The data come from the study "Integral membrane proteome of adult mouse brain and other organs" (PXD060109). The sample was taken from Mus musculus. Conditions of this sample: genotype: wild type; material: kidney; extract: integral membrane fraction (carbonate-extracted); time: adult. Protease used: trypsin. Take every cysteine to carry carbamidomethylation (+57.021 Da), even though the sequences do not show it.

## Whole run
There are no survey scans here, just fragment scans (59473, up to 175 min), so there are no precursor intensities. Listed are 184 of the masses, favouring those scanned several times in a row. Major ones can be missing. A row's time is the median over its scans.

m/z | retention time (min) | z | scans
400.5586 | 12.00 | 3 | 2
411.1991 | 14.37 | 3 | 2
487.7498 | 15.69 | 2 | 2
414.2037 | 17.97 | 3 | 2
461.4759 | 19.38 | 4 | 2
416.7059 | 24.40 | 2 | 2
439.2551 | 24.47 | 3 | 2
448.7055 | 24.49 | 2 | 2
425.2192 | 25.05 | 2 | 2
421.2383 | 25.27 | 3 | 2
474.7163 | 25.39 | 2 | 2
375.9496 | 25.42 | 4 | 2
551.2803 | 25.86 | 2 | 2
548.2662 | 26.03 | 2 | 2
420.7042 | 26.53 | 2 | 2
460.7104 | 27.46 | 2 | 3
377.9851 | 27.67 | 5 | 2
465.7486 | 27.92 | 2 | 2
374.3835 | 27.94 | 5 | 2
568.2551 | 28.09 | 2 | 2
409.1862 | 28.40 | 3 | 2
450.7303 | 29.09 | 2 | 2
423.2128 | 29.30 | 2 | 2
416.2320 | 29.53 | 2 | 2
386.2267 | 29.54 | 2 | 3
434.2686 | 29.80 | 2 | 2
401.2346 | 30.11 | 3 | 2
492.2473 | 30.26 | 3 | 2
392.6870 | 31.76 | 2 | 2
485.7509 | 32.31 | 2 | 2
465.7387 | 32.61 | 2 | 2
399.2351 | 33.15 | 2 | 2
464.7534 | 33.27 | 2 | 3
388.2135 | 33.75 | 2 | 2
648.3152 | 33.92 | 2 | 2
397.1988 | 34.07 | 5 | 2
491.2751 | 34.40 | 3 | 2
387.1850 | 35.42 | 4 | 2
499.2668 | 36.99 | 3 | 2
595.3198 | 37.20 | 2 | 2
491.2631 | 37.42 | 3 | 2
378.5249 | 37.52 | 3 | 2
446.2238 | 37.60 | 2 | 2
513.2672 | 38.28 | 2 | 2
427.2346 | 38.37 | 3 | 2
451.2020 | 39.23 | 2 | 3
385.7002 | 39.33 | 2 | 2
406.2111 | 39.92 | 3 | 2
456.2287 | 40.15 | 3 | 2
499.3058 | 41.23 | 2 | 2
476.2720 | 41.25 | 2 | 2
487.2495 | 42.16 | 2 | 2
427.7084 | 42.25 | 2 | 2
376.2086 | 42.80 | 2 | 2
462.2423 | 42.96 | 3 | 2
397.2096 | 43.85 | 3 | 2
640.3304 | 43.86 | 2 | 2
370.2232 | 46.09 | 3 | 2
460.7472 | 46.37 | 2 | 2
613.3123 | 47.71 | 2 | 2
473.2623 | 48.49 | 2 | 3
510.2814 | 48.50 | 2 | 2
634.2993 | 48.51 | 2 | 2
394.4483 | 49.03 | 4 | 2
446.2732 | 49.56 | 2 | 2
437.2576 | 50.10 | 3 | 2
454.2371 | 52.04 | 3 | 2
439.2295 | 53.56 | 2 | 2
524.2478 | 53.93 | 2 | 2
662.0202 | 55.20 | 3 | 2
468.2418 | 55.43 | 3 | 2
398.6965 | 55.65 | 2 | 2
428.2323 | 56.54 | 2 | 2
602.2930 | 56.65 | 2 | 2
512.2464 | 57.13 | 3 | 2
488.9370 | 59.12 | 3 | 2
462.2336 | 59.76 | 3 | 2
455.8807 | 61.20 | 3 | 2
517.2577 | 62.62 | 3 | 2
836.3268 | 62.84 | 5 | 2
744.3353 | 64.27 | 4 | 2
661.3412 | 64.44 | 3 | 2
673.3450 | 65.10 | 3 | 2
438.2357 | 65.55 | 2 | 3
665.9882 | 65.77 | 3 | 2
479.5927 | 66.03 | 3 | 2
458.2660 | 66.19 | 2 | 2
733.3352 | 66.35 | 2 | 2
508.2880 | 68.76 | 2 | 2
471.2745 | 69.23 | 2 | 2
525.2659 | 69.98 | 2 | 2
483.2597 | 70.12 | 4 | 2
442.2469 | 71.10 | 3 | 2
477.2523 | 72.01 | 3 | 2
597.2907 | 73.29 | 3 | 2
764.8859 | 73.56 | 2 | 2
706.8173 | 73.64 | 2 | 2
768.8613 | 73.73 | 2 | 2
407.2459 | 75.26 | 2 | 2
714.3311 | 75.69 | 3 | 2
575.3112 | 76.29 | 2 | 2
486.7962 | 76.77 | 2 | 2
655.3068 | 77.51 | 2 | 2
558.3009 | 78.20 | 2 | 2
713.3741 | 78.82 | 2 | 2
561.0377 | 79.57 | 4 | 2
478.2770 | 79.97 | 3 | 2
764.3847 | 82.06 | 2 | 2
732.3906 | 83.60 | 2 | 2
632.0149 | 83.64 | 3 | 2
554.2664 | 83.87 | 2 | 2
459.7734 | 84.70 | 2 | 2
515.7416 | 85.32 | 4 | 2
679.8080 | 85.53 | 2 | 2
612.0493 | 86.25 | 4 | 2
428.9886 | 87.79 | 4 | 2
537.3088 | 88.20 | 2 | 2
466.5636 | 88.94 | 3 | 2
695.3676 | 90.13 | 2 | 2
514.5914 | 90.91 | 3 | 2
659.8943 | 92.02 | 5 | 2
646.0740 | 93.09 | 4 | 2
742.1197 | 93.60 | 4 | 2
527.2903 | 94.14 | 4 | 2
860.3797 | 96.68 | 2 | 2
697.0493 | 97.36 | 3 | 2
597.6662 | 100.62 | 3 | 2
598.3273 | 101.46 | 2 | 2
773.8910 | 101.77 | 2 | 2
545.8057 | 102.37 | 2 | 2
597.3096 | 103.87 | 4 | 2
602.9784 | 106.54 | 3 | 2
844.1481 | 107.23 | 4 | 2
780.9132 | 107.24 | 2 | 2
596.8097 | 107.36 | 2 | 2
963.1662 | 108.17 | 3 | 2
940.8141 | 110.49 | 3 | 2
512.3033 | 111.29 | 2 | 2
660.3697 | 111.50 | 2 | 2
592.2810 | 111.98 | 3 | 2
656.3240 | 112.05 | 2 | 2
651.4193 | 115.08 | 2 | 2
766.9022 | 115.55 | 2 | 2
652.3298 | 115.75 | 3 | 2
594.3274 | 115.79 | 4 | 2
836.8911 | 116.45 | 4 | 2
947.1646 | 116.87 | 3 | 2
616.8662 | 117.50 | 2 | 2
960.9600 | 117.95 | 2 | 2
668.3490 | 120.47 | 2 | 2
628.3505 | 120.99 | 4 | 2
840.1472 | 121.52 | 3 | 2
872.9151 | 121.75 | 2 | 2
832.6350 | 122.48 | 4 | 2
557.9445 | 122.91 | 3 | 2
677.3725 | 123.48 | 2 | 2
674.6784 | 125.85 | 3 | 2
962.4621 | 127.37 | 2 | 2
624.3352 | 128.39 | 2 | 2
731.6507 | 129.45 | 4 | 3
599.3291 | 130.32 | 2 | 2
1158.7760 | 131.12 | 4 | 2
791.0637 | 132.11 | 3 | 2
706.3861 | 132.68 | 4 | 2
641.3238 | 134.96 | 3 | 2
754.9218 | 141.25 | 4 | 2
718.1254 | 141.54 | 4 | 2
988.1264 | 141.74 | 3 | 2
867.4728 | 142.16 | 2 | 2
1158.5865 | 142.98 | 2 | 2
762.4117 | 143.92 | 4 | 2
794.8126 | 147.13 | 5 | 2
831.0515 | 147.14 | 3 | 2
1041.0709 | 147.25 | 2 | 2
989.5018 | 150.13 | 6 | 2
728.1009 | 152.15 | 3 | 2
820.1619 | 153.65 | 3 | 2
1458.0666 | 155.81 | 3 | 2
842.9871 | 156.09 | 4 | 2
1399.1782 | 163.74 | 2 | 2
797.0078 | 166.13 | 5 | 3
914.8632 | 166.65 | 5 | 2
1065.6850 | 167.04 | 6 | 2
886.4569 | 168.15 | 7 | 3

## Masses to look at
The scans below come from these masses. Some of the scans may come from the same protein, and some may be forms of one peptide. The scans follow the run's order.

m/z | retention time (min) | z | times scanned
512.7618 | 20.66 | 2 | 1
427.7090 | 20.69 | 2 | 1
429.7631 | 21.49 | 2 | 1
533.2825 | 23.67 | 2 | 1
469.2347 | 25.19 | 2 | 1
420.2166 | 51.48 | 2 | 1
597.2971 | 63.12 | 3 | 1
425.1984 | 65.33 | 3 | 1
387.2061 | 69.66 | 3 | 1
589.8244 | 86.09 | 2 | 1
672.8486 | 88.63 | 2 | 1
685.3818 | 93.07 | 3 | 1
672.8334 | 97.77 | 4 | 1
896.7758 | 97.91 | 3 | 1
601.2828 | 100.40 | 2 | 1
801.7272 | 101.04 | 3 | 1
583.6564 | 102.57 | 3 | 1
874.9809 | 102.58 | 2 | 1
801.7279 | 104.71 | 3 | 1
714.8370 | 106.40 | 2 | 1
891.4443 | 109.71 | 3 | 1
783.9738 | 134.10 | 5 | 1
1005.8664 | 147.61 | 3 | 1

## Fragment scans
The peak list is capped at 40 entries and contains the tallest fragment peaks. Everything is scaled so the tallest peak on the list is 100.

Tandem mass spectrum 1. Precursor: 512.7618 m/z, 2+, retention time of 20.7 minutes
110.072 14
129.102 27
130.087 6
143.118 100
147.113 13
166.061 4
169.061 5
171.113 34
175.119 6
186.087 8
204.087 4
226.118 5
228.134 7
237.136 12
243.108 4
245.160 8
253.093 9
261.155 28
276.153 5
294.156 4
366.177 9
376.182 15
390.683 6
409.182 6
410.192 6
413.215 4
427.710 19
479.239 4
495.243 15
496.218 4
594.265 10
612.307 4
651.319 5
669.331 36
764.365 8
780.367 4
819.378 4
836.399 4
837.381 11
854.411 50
Peptide matches:
* GLGQGVHDNK [0.99]
Assignments: a2 143.118, y8 854.411, y6 669.331, b2 171.113, y2 261.155, y1-H2O 129.102, y8 2+ 427.710, y3 376.182, immonium H 110.072, y1 147.113, int(VH) 237.136, y8-NH3 837.381, int(HD) 253.093, b8 764.365, int(GQ) 186.087, b3 228.134, y7-NH3 2+ 390.683, int(GVHD) 409.182, y1-NH3 130.087, y6-H2O 651.319, y7-NH3 780.367, y4-NH3 496.218, b5 413.215, y8-H2O 836.399, y5 612.307, int(GQG) 243.108, int(GVH) 294.156

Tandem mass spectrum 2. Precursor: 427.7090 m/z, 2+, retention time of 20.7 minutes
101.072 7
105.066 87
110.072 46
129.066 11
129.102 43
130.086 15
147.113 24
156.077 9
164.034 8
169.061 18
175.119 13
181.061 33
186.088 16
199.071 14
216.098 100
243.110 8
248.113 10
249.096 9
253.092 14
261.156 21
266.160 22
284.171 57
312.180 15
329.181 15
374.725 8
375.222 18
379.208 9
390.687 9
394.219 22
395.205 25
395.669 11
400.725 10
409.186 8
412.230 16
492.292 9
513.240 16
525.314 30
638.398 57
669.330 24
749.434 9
Against scan 1, the neutral mass is about 170.11 Da lighter. Shared peaks include that scan's y1, y2 and y6. Shifted by that mass: that scan's b5 to 243.110 (b3 here).
Peptide matches:
* GQGVHDNK [0.99]
Assignments: immonium H 110.072, y1-H2O 129.102, y1 147.113, y6 669.330, y2 261.156, b2-NH3 169.061, y4 513.240, b2 186.088, y1-NH3 130.086, y7-NH3 2+ 390.687, b3 243.110, int(GVHD) 409.186, immonium Q 101.072

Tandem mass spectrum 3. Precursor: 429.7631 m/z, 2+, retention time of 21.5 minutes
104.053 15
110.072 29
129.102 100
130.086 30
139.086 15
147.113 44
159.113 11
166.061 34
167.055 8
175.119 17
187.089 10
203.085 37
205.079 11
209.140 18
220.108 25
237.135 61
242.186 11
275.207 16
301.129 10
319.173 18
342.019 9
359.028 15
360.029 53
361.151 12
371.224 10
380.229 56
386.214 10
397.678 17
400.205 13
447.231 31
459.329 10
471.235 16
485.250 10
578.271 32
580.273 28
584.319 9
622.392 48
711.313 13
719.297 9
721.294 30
Peptide matches:
* VHYAIKK [0.99]
Assignments: y1-H2O 129.102, b2 237.135, y6 2+ 380.229, y5 622.392, y1 147.113, y1-NH3 130.086, immonium H 110.072, a2 209.140, b4 471.235, y2 275.207, int(HYAI) 485.250, y4 459.329, b5 584.319

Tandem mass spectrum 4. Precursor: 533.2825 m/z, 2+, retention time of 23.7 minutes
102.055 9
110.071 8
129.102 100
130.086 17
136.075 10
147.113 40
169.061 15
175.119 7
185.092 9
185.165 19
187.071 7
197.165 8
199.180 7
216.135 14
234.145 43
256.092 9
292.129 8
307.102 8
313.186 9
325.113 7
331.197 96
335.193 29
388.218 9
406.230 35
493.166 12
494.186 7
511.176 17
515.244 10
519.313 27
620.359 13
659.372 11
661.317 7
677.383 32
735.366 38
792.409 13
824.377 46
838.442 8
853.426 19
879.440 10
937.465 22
Peptide matches:
* KLYQSDPSK [0.99]
Assignments: y1-H2O 129.102, y3 331.197, y7 824.377, y2 234.145, y1 147.113, b6 735.366, y8 937.465, y1-NH3 130.086, y2-H2O 216.135, immonium Y 136.075, y5-H2O 515.244, y3-H2O 313.186, b3-NH3 388.218, int(PS) 185.092, int(YQ) 292.129, y6 661.317, int(YQSD) 494.186
Further peaks fit a co-eluting peptide: EGSDGTLATSK/2 at m/z 533.26, with b2 187.071, y3 335.193, y4 406.230, y5 519.313, y6 620.359, y7 677.383, y8 792.409, y9 879.440

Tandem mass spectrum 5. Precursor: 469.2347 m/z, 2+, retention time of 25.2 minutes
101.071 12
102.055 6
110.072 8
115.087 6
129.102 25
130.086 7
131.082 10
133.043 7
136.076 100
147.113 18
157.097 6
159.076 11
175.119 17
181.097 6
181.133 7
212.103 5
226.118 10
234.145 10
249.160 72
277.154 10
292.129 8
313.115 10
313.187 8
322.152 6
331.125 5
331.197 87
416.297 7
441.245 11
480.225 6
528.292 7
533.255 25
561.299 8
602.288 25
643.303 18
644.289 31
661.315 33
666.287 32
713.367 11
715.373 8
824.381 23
Compared with scan 4, this peptide measures about 128.10 Da lighter. The peaks in common include scan 4's y1, y2, y3, y6 and y7.
Peptide matches:
* LYQSDPSK [0.99]
Assignments: immonium Y 136.076, y3 331.197, a2 249.160, y6 661.315, y6-NH3 644.289, y5 533.255, y1-H2O 129.102, y7 824.381, y1 147.113, y6-H2O 643.303, immonium Q 101.071, b2 277.154, y2 234.145, int(QSD-H2O) 313.115, int(YQ) 292.129, y3-H2O 313.187, y1-NH3 130.086, y6-H2O 2+ 322.152, int(QSD) 331.125

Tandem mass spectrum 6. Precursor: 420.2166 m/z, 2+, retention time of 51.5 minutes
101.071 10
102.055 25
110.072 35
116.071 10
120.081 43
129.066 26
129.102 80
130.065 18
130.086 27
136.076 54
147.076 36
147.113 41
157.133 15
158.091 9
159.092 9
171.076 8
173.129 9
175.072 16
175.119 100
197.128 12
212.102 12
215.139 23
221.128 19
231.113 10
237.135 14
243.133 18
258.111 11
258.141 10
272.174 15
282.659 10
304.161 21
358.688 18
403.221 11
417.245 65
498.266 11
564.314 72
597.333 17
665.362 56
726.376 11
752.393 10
Peptide matches:
* SSTFLER [0.99]
Assignments: y1 175.119, y4 564.314, y3 417.245, y5 665.362, immonium F 120.081, a2 147.076, immonium E 102.055, int(LE-CO) 215.139, y2 304.161, int(LE) 243.133, b2 175.072, b3-H2O 258.111, y6 752.393, y4 2+ 282.659, y1-NH3 158.091

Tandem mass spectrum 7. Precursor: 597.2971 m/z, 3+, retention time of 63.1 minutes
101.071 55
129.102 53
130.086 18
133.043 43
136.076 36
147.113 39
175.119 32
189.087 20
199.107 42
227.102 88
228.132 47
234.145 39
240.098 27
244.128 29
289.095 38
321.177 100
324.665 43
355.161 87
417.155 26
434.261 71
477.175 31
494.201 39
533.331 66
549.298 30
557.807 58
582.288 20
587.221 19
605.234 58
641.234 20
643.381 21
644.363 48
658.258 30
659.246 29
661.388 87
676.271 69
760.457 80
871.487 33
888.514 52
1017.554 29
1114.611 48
Peptide matches:
* TSCQQAPEQVQVLSSK [0.99]
Assignments: y3 321.177, int(PE) 227.102, int(PEQ) 355.161, y6 661.388, y7 760.457, y4 434.261, b6 676.271, y5 533.331, y10 2+ 557.807, b5 605.234, immonium Q 101.071, y1-H2O 129.102, y8 888.514, y6-NH3 644.363, y10 1114.611, int(QV) 228.132, immonium C(cam) 133.043, int(PE-CO) 199.107, y1 147.113, y2 234.145, int(CQ) 289.095, y8-NH3 871.487, b4 477.175, y10-NH3 2+ 549.298, b6-H2O 658.258, b6-NH3 659.246, y9 1017.554, int(CQQ) 417.155, y6-H2O 643.381, b2 189.087, int(PEQVQ) 582.288, b5-H2O 587.221, y1-NH3 130.086

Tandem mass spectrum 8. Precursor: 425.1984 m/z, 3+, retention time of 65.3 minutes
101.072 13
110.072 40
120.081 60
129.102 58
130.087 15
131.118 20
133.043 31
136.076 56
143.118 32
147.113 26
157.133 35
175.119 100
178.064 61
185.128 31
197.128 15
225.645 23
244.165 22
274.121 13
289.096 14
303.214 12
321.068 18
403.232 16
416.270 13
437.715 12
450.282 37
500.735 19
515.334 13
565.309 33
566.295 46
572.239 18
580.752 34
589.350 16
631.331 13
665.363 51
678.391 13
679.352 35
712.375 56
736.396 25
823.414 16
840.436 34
Peptide matches:
* ICCQFDFKR [0.99]
Assignments: y1 175.119, immonium F 120.081, y5 712.375, y3 450.282, y6 840.436, y8 2+ 580.752, y4 565.309, immonium C(cam) 133.043, y3 2+ 225.645, y7 2+ 500.735, y8-NH3 2+ 572.239, y6-NH3 823.414, immonium Q 101.072, b2 274.121, y2 303.214

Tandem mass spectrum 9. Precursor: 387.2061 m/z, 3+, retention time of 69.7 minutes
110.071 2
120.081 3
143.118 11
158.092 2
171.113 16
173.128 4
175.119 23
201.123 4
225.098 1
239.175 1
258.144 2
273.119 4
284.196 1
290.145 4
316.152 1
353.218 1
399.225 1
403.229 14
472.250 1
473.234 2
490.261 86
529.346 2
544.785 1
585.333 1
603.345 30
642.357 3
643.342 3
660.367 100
Peptide matches:
* AGFSHMLIQR [0.90]
Assignments: y1 175.119, immonium F 120.081, y4 529.346, immonium H 110.071, y1-NH3 158.092, y6 2+ 399.225, y9 2+ 544.785

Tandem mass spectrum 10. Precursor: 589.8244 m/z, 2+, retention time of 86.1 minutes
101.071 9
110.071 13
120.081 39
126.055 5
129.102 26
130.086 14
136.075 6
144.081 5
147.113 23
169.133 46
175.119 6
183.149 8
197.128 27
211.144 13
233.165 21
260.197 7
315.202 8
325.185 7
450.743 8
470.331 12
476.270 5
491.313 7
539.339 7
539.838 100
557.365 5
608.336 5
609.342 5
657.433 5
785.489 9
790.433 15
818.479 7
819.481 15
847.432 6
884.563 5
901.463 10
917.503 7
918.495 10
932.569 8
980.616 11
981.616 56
Peptide matches:
* LFQSLNSLEK [0.90]
Assignments: immonium F 120.081, y1-H2O 129.102, y1 147.113, a2 233.165, y7 790.433, y1-NH3 130.086, y8-NH3 901.463, y8 918.495, immonium Q 101.071, y8-H2O 2+ 450.743, y4 476.270

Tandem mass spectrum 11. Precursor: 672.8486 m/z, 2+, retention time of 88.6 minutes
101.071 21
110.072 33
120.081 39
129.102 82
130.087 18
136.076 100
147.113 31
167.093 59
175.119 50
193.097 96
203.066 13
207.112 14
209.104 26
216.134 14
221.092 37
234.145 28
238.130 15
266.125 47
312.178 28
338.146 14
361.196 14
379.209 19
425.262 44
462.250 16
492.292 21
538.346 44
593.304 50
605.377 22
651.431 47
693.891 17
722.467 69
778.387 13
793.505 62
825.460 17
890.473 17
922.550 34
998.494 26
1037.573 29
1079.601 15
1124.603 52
Peptide matches:
* GYSDEAALILHR [0.99]
Assignments: immonium Y 136.076, a2 193.097, y6 722.467, y7 793.505, y10 1124.603, y1 175.119, y5 651.431, y4 538.346, y3 425.262, b2 221.092, y8 922.550, immonium H 110.072, y9 1037.573, y2 312.178, int(SD) 203.066

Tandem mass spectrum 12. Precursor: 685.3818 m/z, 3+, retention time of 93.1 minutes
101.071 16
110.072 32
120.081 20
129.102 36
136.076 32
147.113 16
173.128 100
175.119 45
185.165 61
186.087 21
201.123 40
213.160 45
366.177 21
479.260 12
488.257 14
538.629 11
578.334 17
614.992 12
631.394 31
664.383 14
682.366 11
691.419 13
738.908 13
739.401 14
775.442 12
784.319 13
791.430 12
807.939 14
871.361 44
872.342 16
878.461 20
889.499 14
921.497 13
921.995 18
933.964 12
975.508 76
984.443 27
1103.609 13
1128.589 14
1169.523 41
Peptide matches:
* IVVEHIIM(ox)KPSCPLFVR [0.99]
Assignments: y8 975.508, a2 185.165, b2 213.160, y1 175.119, immonium H 110.072, y5 631.394, int(VEH) 366.177, immonium F 120.081, y7 878.461, y15 2+ M+1 921.995, b5 578.334, y8 2+ 488.257, y15-CH4SO 2+ 889.499, y9 1103.609, y12 2+ 738.908, y15 2+ 921.497, b6 691.419, y6 791.430, y8-H2O 2+ 479.260, y11 2+ 682.366

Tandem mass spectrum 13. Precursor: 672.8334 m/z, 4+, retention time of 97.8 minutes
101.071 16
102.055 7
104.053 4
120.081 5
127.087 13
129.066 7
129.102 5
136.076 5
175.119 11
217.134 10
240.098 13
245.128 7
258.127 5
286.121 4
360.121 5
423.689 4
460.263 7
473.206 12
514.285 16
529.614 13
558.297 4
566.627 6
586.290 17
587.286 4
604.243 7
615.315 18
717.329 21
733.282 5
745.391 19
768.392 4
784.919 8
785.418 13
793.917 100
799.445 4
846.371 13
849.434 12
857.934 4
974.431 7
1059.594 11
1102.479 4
Peptide matches:
* IPM(ox)DIMEQQPFLSDNKPLDRER [0.95]
Assignments: y13 2+ 793.917, b6 717.329, y12 2+ 745.391, y10 2+ 615.315, b5 586.290, immonium Q 101.071, y8 2+ 514.285, y6 785.418, b7 846.371, y13 3+ 529.614, b4 473.206, y14-NH3 2+ 849.434, y1 175.119, int(PF-CO) 217.134, y13-H2O 2+ 784.919, immonium E 102.055, int(PM(ox)DIM) 604.243, y3 460.263, b8 974.431, int(PF) 245.128, int(PM(ox)D) 360.121, immonium F 120.081, a5 558.297, b9 1102.479, immonium M 104.053, y6-NH3 768.392

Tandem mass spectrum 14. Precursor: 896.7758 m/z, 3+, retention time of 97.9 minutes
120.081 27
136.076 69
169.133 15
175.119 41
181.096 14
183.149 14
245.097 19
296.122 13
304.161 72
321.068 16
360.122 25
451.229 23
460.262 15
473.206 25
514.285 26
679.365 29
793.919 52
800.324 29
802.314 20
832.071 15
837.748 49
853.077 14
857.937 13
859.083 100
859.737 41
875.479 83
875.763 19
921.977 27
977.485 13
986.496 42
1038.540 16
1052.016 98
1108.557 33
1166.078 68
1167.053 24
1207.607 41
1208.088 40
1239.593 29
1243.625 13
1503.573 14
Same neutral mass as scan 13, at another charge and at about the same time. Shared peaks include scan 13's b4, y1, y3, y8 2+ and y13 2+.
Peptide matches:
* IPM(ox)DIMEQQPFLSDNKPLDRER [0.99]
Assignments: y21 3+ 859.083, y17 2+ 1052.016, y2 304.161, y19 2+ 1166.078, y13 2+ 793.919, y16 2+ 986.496, y1 175.119, y18 2+ 1108.557, y20 2+ 1239.593, y15 2+ 921.977, immonium F 120.081, y8 2+ 514.285, b4 473.206, int(PM(ox)D) 360.122, int(PM(ox)) 245.097, y3 460.262, a2 183.149, y16-H2O 2+ 977.485, y14 2+ 857.937

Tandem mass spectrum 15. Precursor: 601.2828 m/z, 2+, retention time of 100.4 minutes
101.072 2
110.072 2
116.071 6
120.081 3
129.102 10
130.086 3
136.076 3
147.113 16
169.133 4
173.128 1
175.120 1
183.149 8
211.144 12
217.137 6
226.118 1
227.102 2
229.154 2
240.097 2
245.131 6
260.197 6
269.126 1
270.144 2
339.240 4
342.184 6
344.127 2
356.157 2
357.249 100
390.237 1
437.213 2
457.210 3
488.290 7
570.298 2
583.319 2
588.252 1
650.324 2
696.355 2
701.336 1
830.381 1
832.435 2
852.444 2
Peptide matches:
* IPMDIMEQQP [0.99]
Assignments: b2 211.144, a2 183.149, b3 342.184, y1 116.071, b4 457.210, immonium Q 101.072, y2-NH3 227.102, b5 570.298, b6 701.336, b7 830.381, y2-H2O 226.118

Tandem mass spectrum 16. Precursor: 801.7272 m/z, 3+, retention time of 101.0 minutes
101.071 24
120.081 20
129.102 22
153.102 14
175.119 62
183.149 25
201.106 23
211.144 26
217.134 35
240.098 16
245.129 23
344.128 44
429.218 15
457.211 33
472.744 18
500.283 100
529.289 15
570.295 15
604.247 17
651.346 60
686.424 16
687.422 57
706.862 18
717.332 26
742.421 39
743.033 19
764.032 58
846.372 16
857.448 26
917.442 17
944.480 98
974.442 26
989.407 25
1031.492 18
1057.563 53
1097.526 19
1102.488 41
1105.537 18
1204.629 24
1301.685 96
Compared with scan 13, this peptide measures about 285.14 Da lighter. Shared peaks include scan 13's b6, b7, b9 and y1. Shifted by that mass, divided by the ion's charge: that scan's y6 to 500.283 (y4 here), y10 2+ to 472.744 (y8 2+ here), y13 2+ to 651.346 (y11 2+ here).
Peptide matches:
* IPMDIM(ox)EQQPFLSDNKPLDR [0.98]
Assignments: y4 500.283, y8 944.480, y11 1301.685, y1 175.119, y11 2+ 651.346, y19 3+ 764.032, y9 1057.563, int(PMD) 344.128, b9 1102.488, y6 742.421, int(PF-CO) 217.134, b4 457.211, b2 211.144, b6 717.332, y7 857.448, a2 183.149, immonium Q 101.071, y10 1204.629, int(PF) 245.129, immonium F 120.081, y17 2+ 1031.492, y8 2+ 472.744, y12-NH3 2+ 706.862, y15 2+ 917.442, int(PMDIM(ox)) 604.247, b7 846.372, a4 429.218, y9 2+ 529.289, b5 570.295

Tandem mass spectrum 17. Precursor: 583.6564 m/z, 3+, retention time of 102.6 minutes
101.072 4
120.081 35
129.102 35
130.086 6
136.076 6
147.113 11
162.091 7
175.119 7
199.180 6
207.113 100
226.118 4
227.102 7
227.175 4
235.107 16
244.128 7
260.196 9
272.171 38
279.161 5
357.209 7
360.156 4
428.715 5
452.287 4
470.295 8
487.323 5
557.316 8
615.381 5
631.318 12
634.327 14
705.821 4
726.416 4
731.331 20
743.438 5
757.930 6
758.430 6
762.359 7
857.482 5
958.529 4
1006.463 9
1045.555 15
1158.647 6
Peptide matches:
* SFLDKLSTNQQNILK [0.99]
Assignments: a2 207.113, immonium F 120.081, y1-H2O 129.102, b2 235.107, y9 1045.555, y1 147.113, y2 260.196, y4-NH3 470.295, int(LDK) 357.209, int(DK) 244.128, y13 2+ M+1 758.430, int(IL-CO) 199.180, y10 1158.647, y13 2+ 757.930, y1-NH3 130.086, y5 615.381, y7 857.482, y4 487.323, y6 743.438, immonium Q 101.072, int(IL) 227.175, y8 958.529, y6-NH3 726.416

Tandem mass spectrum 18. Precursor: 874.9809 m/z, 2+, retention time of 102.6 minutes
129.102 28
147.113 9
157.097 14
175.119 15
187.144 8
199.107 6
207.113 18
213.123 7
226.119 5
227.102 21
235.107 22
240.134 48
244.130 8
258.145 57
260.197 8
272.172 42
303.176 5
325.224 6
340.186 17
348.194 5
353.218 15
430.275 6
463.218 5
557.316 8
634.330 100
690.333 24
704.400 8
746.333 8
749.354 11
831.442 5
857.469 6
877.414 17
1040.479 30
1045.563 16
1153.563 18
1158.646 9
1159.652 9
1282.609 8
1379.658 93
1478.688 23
Same neutral mass as scan 17, at another charge and at about the same time. The peaks in common include scan 17's b2, y1, y2, y9 and y10.
Peptide matches:
* SFLDKLSTNQQNILK [0.90]
Assignments: y1-H2O 129.102, b2 235.107, a2 207.113, y9 1045.563, y1 147.113, y10 M+1 1159.652, y10 1158.646, b6 704.400, y2 260.197, b4 463.218, b3 348.194
Further peaks fit a co-eluting peptide: GVTLPELYQDPAYQR/2 at m/z 875.44, with b2 157.097, y1 175.119, b3 258.145, y2 303.176, y5 634.330, y6 749.354, y7 877.414, y8 1040.479, y9 1153.563, y10 1282.609, y11 1379.658

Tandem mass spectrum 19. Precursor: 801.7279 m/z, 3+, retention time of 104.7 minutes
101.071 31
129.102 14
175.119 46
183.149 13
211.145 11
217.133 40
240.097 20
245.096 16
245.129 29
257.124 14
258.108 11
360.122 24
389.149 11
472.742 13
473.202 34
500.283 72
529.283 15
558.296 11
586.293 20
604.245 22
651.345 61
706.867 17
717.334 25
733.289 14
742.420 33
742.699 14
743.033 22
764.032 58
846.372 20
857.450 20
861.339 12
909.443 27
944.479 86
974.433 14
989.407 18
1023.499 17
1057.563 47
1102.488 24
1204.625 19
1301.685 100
The same precursor as scan 16, but 4 min later. A modification may sit on another residue here, which would move the fragments between the two sites. Recurring here: scan 16's y8, y8 2+, y9, y9 2+, y10, y11, y11 2+ and y19 3+.
Peptide matches:
* IPM(ox)DIMEQQPFLSDNKPLDR [0.98]
Assignments: y11 1301.685, y8 944.479, y4 500.283, y11 2+ 651.345, y19 3+ 764.032, y9 1057.563, y1 175.119, int(PF-CO) 217.133, b4 473.202, y6 742.420, immonium Q 101.071, int(PF) 245.129, y15 2+ 909.443, b6 717.334, int(PM(ox)D) 360.122, b9 1102.488, int(PM(ox)DIM) 604.245, b7 846.372, b5 586.293, y7 857.450, int(EQ-H2O) 240.097, y10 1204.625, y17 2+ 1023.499, y12-NH3 2+ 706.867, int(PM(ox)) 245.096, y9 2+ 529.283, int(QQ) 257.124, int(PM(ox)DIME) 733.289, b8 974.433, a2 183.149, y8 2+ 472.742, a5 558.296, int(EQ) 258.108, int(MEQ) 389.149, b2 211.145

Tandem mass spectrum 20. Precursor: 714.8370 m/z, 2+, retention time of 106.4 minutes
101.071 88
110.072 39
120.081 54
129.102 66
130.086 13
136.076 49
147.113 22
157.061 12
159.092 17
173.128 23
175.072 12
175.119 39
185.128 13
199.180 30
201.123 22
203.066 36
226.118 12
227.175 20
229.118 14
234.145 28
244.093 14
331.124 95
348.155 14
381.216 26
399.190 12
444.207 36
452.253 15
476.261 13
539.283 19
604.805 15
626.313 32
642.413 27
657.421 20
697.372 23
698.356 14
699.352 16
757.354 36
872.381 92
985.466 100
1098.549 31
Peptide matches:
* SDQLLDMSSAFSK [0.99]
Assignments: y9 985.466, b3 331.124, y8 872.381, immonium Q 101.071, y1-H2O 129.102, immonium F 120.081, y7 757.354, b4 444.207, b2 203.066, y6 626.313, y10 1098.549, int(LL-CO) 199.180, y2 234.145, y3 381.216, y1 147.113, int(LD-CO) 201.123, int(LL) 227.175, y5 539.283, y11-H2O 2+ 604.805, y4 452.253, int(DQ) 244.093, int(LD) 229.118, y1-NH3 130.086, a2 175.072

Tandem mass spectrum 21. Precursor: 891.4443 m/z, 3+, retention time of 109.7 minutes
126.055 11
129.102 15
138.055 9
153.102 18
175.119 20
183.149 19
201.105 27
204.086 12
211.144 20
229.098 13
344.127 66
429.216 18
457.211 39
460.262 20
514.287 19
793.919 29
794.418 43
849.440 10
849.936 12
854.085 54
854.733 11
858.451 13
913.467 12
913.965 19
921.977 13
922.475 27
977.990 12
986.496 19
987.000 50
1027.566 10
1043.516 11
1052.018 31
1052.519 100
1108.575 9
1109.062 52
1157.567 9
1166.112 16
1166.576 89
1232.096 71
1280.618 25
Relative to scan 13, the neutral mass is about 15.99 Da lighter. Recurring here: scan 13's y1, y3, y8 2+ and y13 2+. Shifted by that mass: scan 13's b4 to 457.211.
Peptide matches:
* IPMDIMEQQPFLSDNKPLDRER [0.90]
Assignments: int(PMD) 344.127, y13 2+ M+1 794.418, b4 457.211, y17 2+ 1052.018, y13 2+ 793.919, y15 2+ M+1 922.475, b2 211.144, y3 460.262, y1 175.119, y16 2+ 986.496, y15-NH3 2+ M+1 913.965, a2 183.149, y8 2+ 514.287, a4 429.216, y15 2+ 921.977, y15-NH3 2+ 913.467, y16-NH3 2+ 977.990, y14-NH3 2+ M+1 849.936, y14-NH3 2+ 849.440, y8 1027.566, y19-NH3 2+ 1157.567

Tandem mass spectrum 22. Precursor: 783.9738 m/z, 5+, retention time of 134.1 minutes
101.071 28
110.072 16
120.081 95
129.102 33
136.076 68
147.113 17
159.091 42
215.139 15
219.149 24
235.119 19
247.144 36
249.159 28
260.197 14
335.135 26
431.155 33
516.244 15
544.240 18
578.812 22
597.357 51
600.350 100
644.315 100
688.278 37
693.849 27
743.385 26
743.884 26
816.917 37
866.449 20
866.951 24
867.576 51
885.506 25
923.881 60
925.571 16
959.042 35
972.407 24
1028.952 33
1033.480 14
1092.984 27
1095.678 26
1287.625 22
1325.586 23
Peptide matches:
* (pyro)-QGFDIKYEADEWDHEPLQVFVVPHSHNDPGWLK [0.90]
Assignments: y5 600.350, y11 2+ 644.315, immonium F 120.081, immonium Y 136.076, b15 2+ 923.881, immonium W 159.091, y14 2+ 816.917, int(PHSHND) 688.278, int(VF) 247.144, b17 2+ 1028.952, y1-H2O 129.102, b4 431.155, immonium Q 101.071, y12 2+ 693.849, b18 2+ 1092.984, y13 2+ M+1 743.884, y13 2+ 743.385, int(VF-CO) 219.149, y15 2+ M+1 866.951, b16 2+ 972.407, y11 1287.625, y15 2+ 866.449, int(PH) 235.119, b5 544.240, y1 147.113, immonium H 110.072, a5 516.244, y2 260.197

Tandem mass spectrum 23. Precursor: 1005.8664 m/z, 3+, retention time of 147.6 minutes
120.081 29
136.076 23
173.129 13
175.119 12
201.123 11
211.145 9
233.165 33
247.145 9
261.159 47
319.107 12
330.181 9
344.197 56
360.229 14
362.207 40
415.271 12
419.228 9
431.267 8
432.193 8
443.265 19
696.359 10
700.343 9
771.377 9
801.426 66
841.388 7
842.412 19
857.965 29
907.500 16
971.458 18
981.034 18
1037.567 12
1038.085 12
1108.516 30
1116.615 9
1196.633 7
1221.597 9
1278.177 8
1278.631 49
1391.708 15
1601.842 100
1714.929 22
Peptide matches:
* LFTVYCSALFVLPLLGLHEAASFYQR [0.99]
Assignments: y14 1601.842, y14 2+ 801.426, b3-H2O 344.197, y11 1278.631, b2 261.159, b3 362.207, a2 233.165, y9 1108.516, immonium F 120.081, y15 2+ 857.965, immonium Y 136.076, y15 1714.929, y7 842.412, b4-H2O 443.265, y17 2+ 981.034, y8 971.458, y16 2+ 907.500, y12 1391.708, int(LFV) 360.229, int(TV-CO) 173.129, int(CSA) 319.107, y1 175.119, y18 2+ 1037.567, int(TV) 201.123, y12 2+ 696.359, y5 700.343, y20 2+ 1116.615, y6 771.377, int(SALF) 419.228, int(LP) 211.145, int(FV) 247.145, y10 1221.597, int(CSAL) 432.193, int(ALFV) 431.267, y21 2+ 1196.633

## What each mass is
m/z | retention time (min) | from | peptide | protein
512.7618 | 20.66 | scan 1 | GLGQGVHDNK | Man2a1
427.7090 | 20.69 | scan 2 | GQGVHDNK | Man2a1
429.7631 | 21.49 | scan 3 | VHYAIKK | Man2a1 (or a close relative)
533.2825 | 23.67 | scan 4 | KLYQSDPSK | Man2a1
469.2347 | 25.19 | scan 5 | LYQSDPSK | Man2a1
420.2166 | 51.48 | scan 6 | SSTFLER | Slc4a4
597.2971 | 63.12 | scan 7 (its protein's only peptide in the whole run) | TSCQQAPEQVQVLSSK | Chpt1 (rests on one peptide)
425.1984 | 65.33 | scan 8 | ICCQFDFKR | Man2a1 (or a close relative)
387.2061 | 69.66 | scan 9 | AGFSHMLIQR | Man2a1
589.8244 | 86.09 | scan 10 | LFQSLNSLEK | Man2a1
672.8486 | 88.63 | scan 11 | GYSDEAALILHR | Man2a1
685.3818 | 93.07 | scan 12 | IVVEHIIM(ox)KPSCPLFVR | Tmem33
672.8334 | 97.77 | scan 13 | IPM(ox)DIMEQQPFLSDNKPLDRER | Slc4a4
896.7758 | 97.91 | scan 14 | IPM(ox)DIMEQQPFLSDNKPLDRER | Slc4a4
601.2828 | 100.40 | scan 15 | IPMDIMEQQP | Slc4a4
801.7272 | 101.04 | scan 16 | IPMDIM(ox)EQQPFLSDNKPLDR | Slc4a4
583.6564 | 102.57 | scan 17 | SFLDKLSTNQQNILK | Tmem33
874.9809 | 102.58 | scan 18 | SFLDKLSTNQQNILK | Tmem33
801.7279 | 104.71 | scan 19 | IPM(ox)DIMEQQPFLSDNKPLDR | Slc4a4
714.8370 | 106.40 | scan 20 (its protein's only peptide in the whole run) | SDQLLDMSSAFSK | Vamp5 (rests on one peptide)
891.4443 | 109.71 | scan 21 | IPMDIMEQQPFLSDNKPLDRER | Slc4a4
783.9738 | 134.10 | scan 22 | (pyro)-QGFDIKYEADEWDHEPLQVFVVPHSHNDPGWLK | Man2a1
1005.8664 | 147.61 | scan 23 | LFTVYCSALFVLPLLGLHEAASFYQR | Tmem33

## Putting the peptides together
- Scans 1, 2, 3, 4, 5, 8, 9, 10, 11 and 22: 10 peptides of Alpha-mannosidase 2 (Man2a1, P27046). These scans cover residues 149-181, 303-319, 365-373, 587-596, 611-619, 966-975 and 1065-1076 of its 1150 residues. 2 of the peptides could also come from a close relative.
- Scans 6, 13, 14, 15, 16, 19 and 21: 4 peptides of Electrogenic sodium bicarbonate cotransporter 1 (Slc4a4, O88343). These scans cover residues 1047-1075 of its 1079 residues.
- Scans 12, 17, 18 and 23: 3 peptides of Transmembrane protein 33 (Tmem33, Q9CR67). These scans cover residues 32-57, 144-158 and 213-229 of its 247 residues.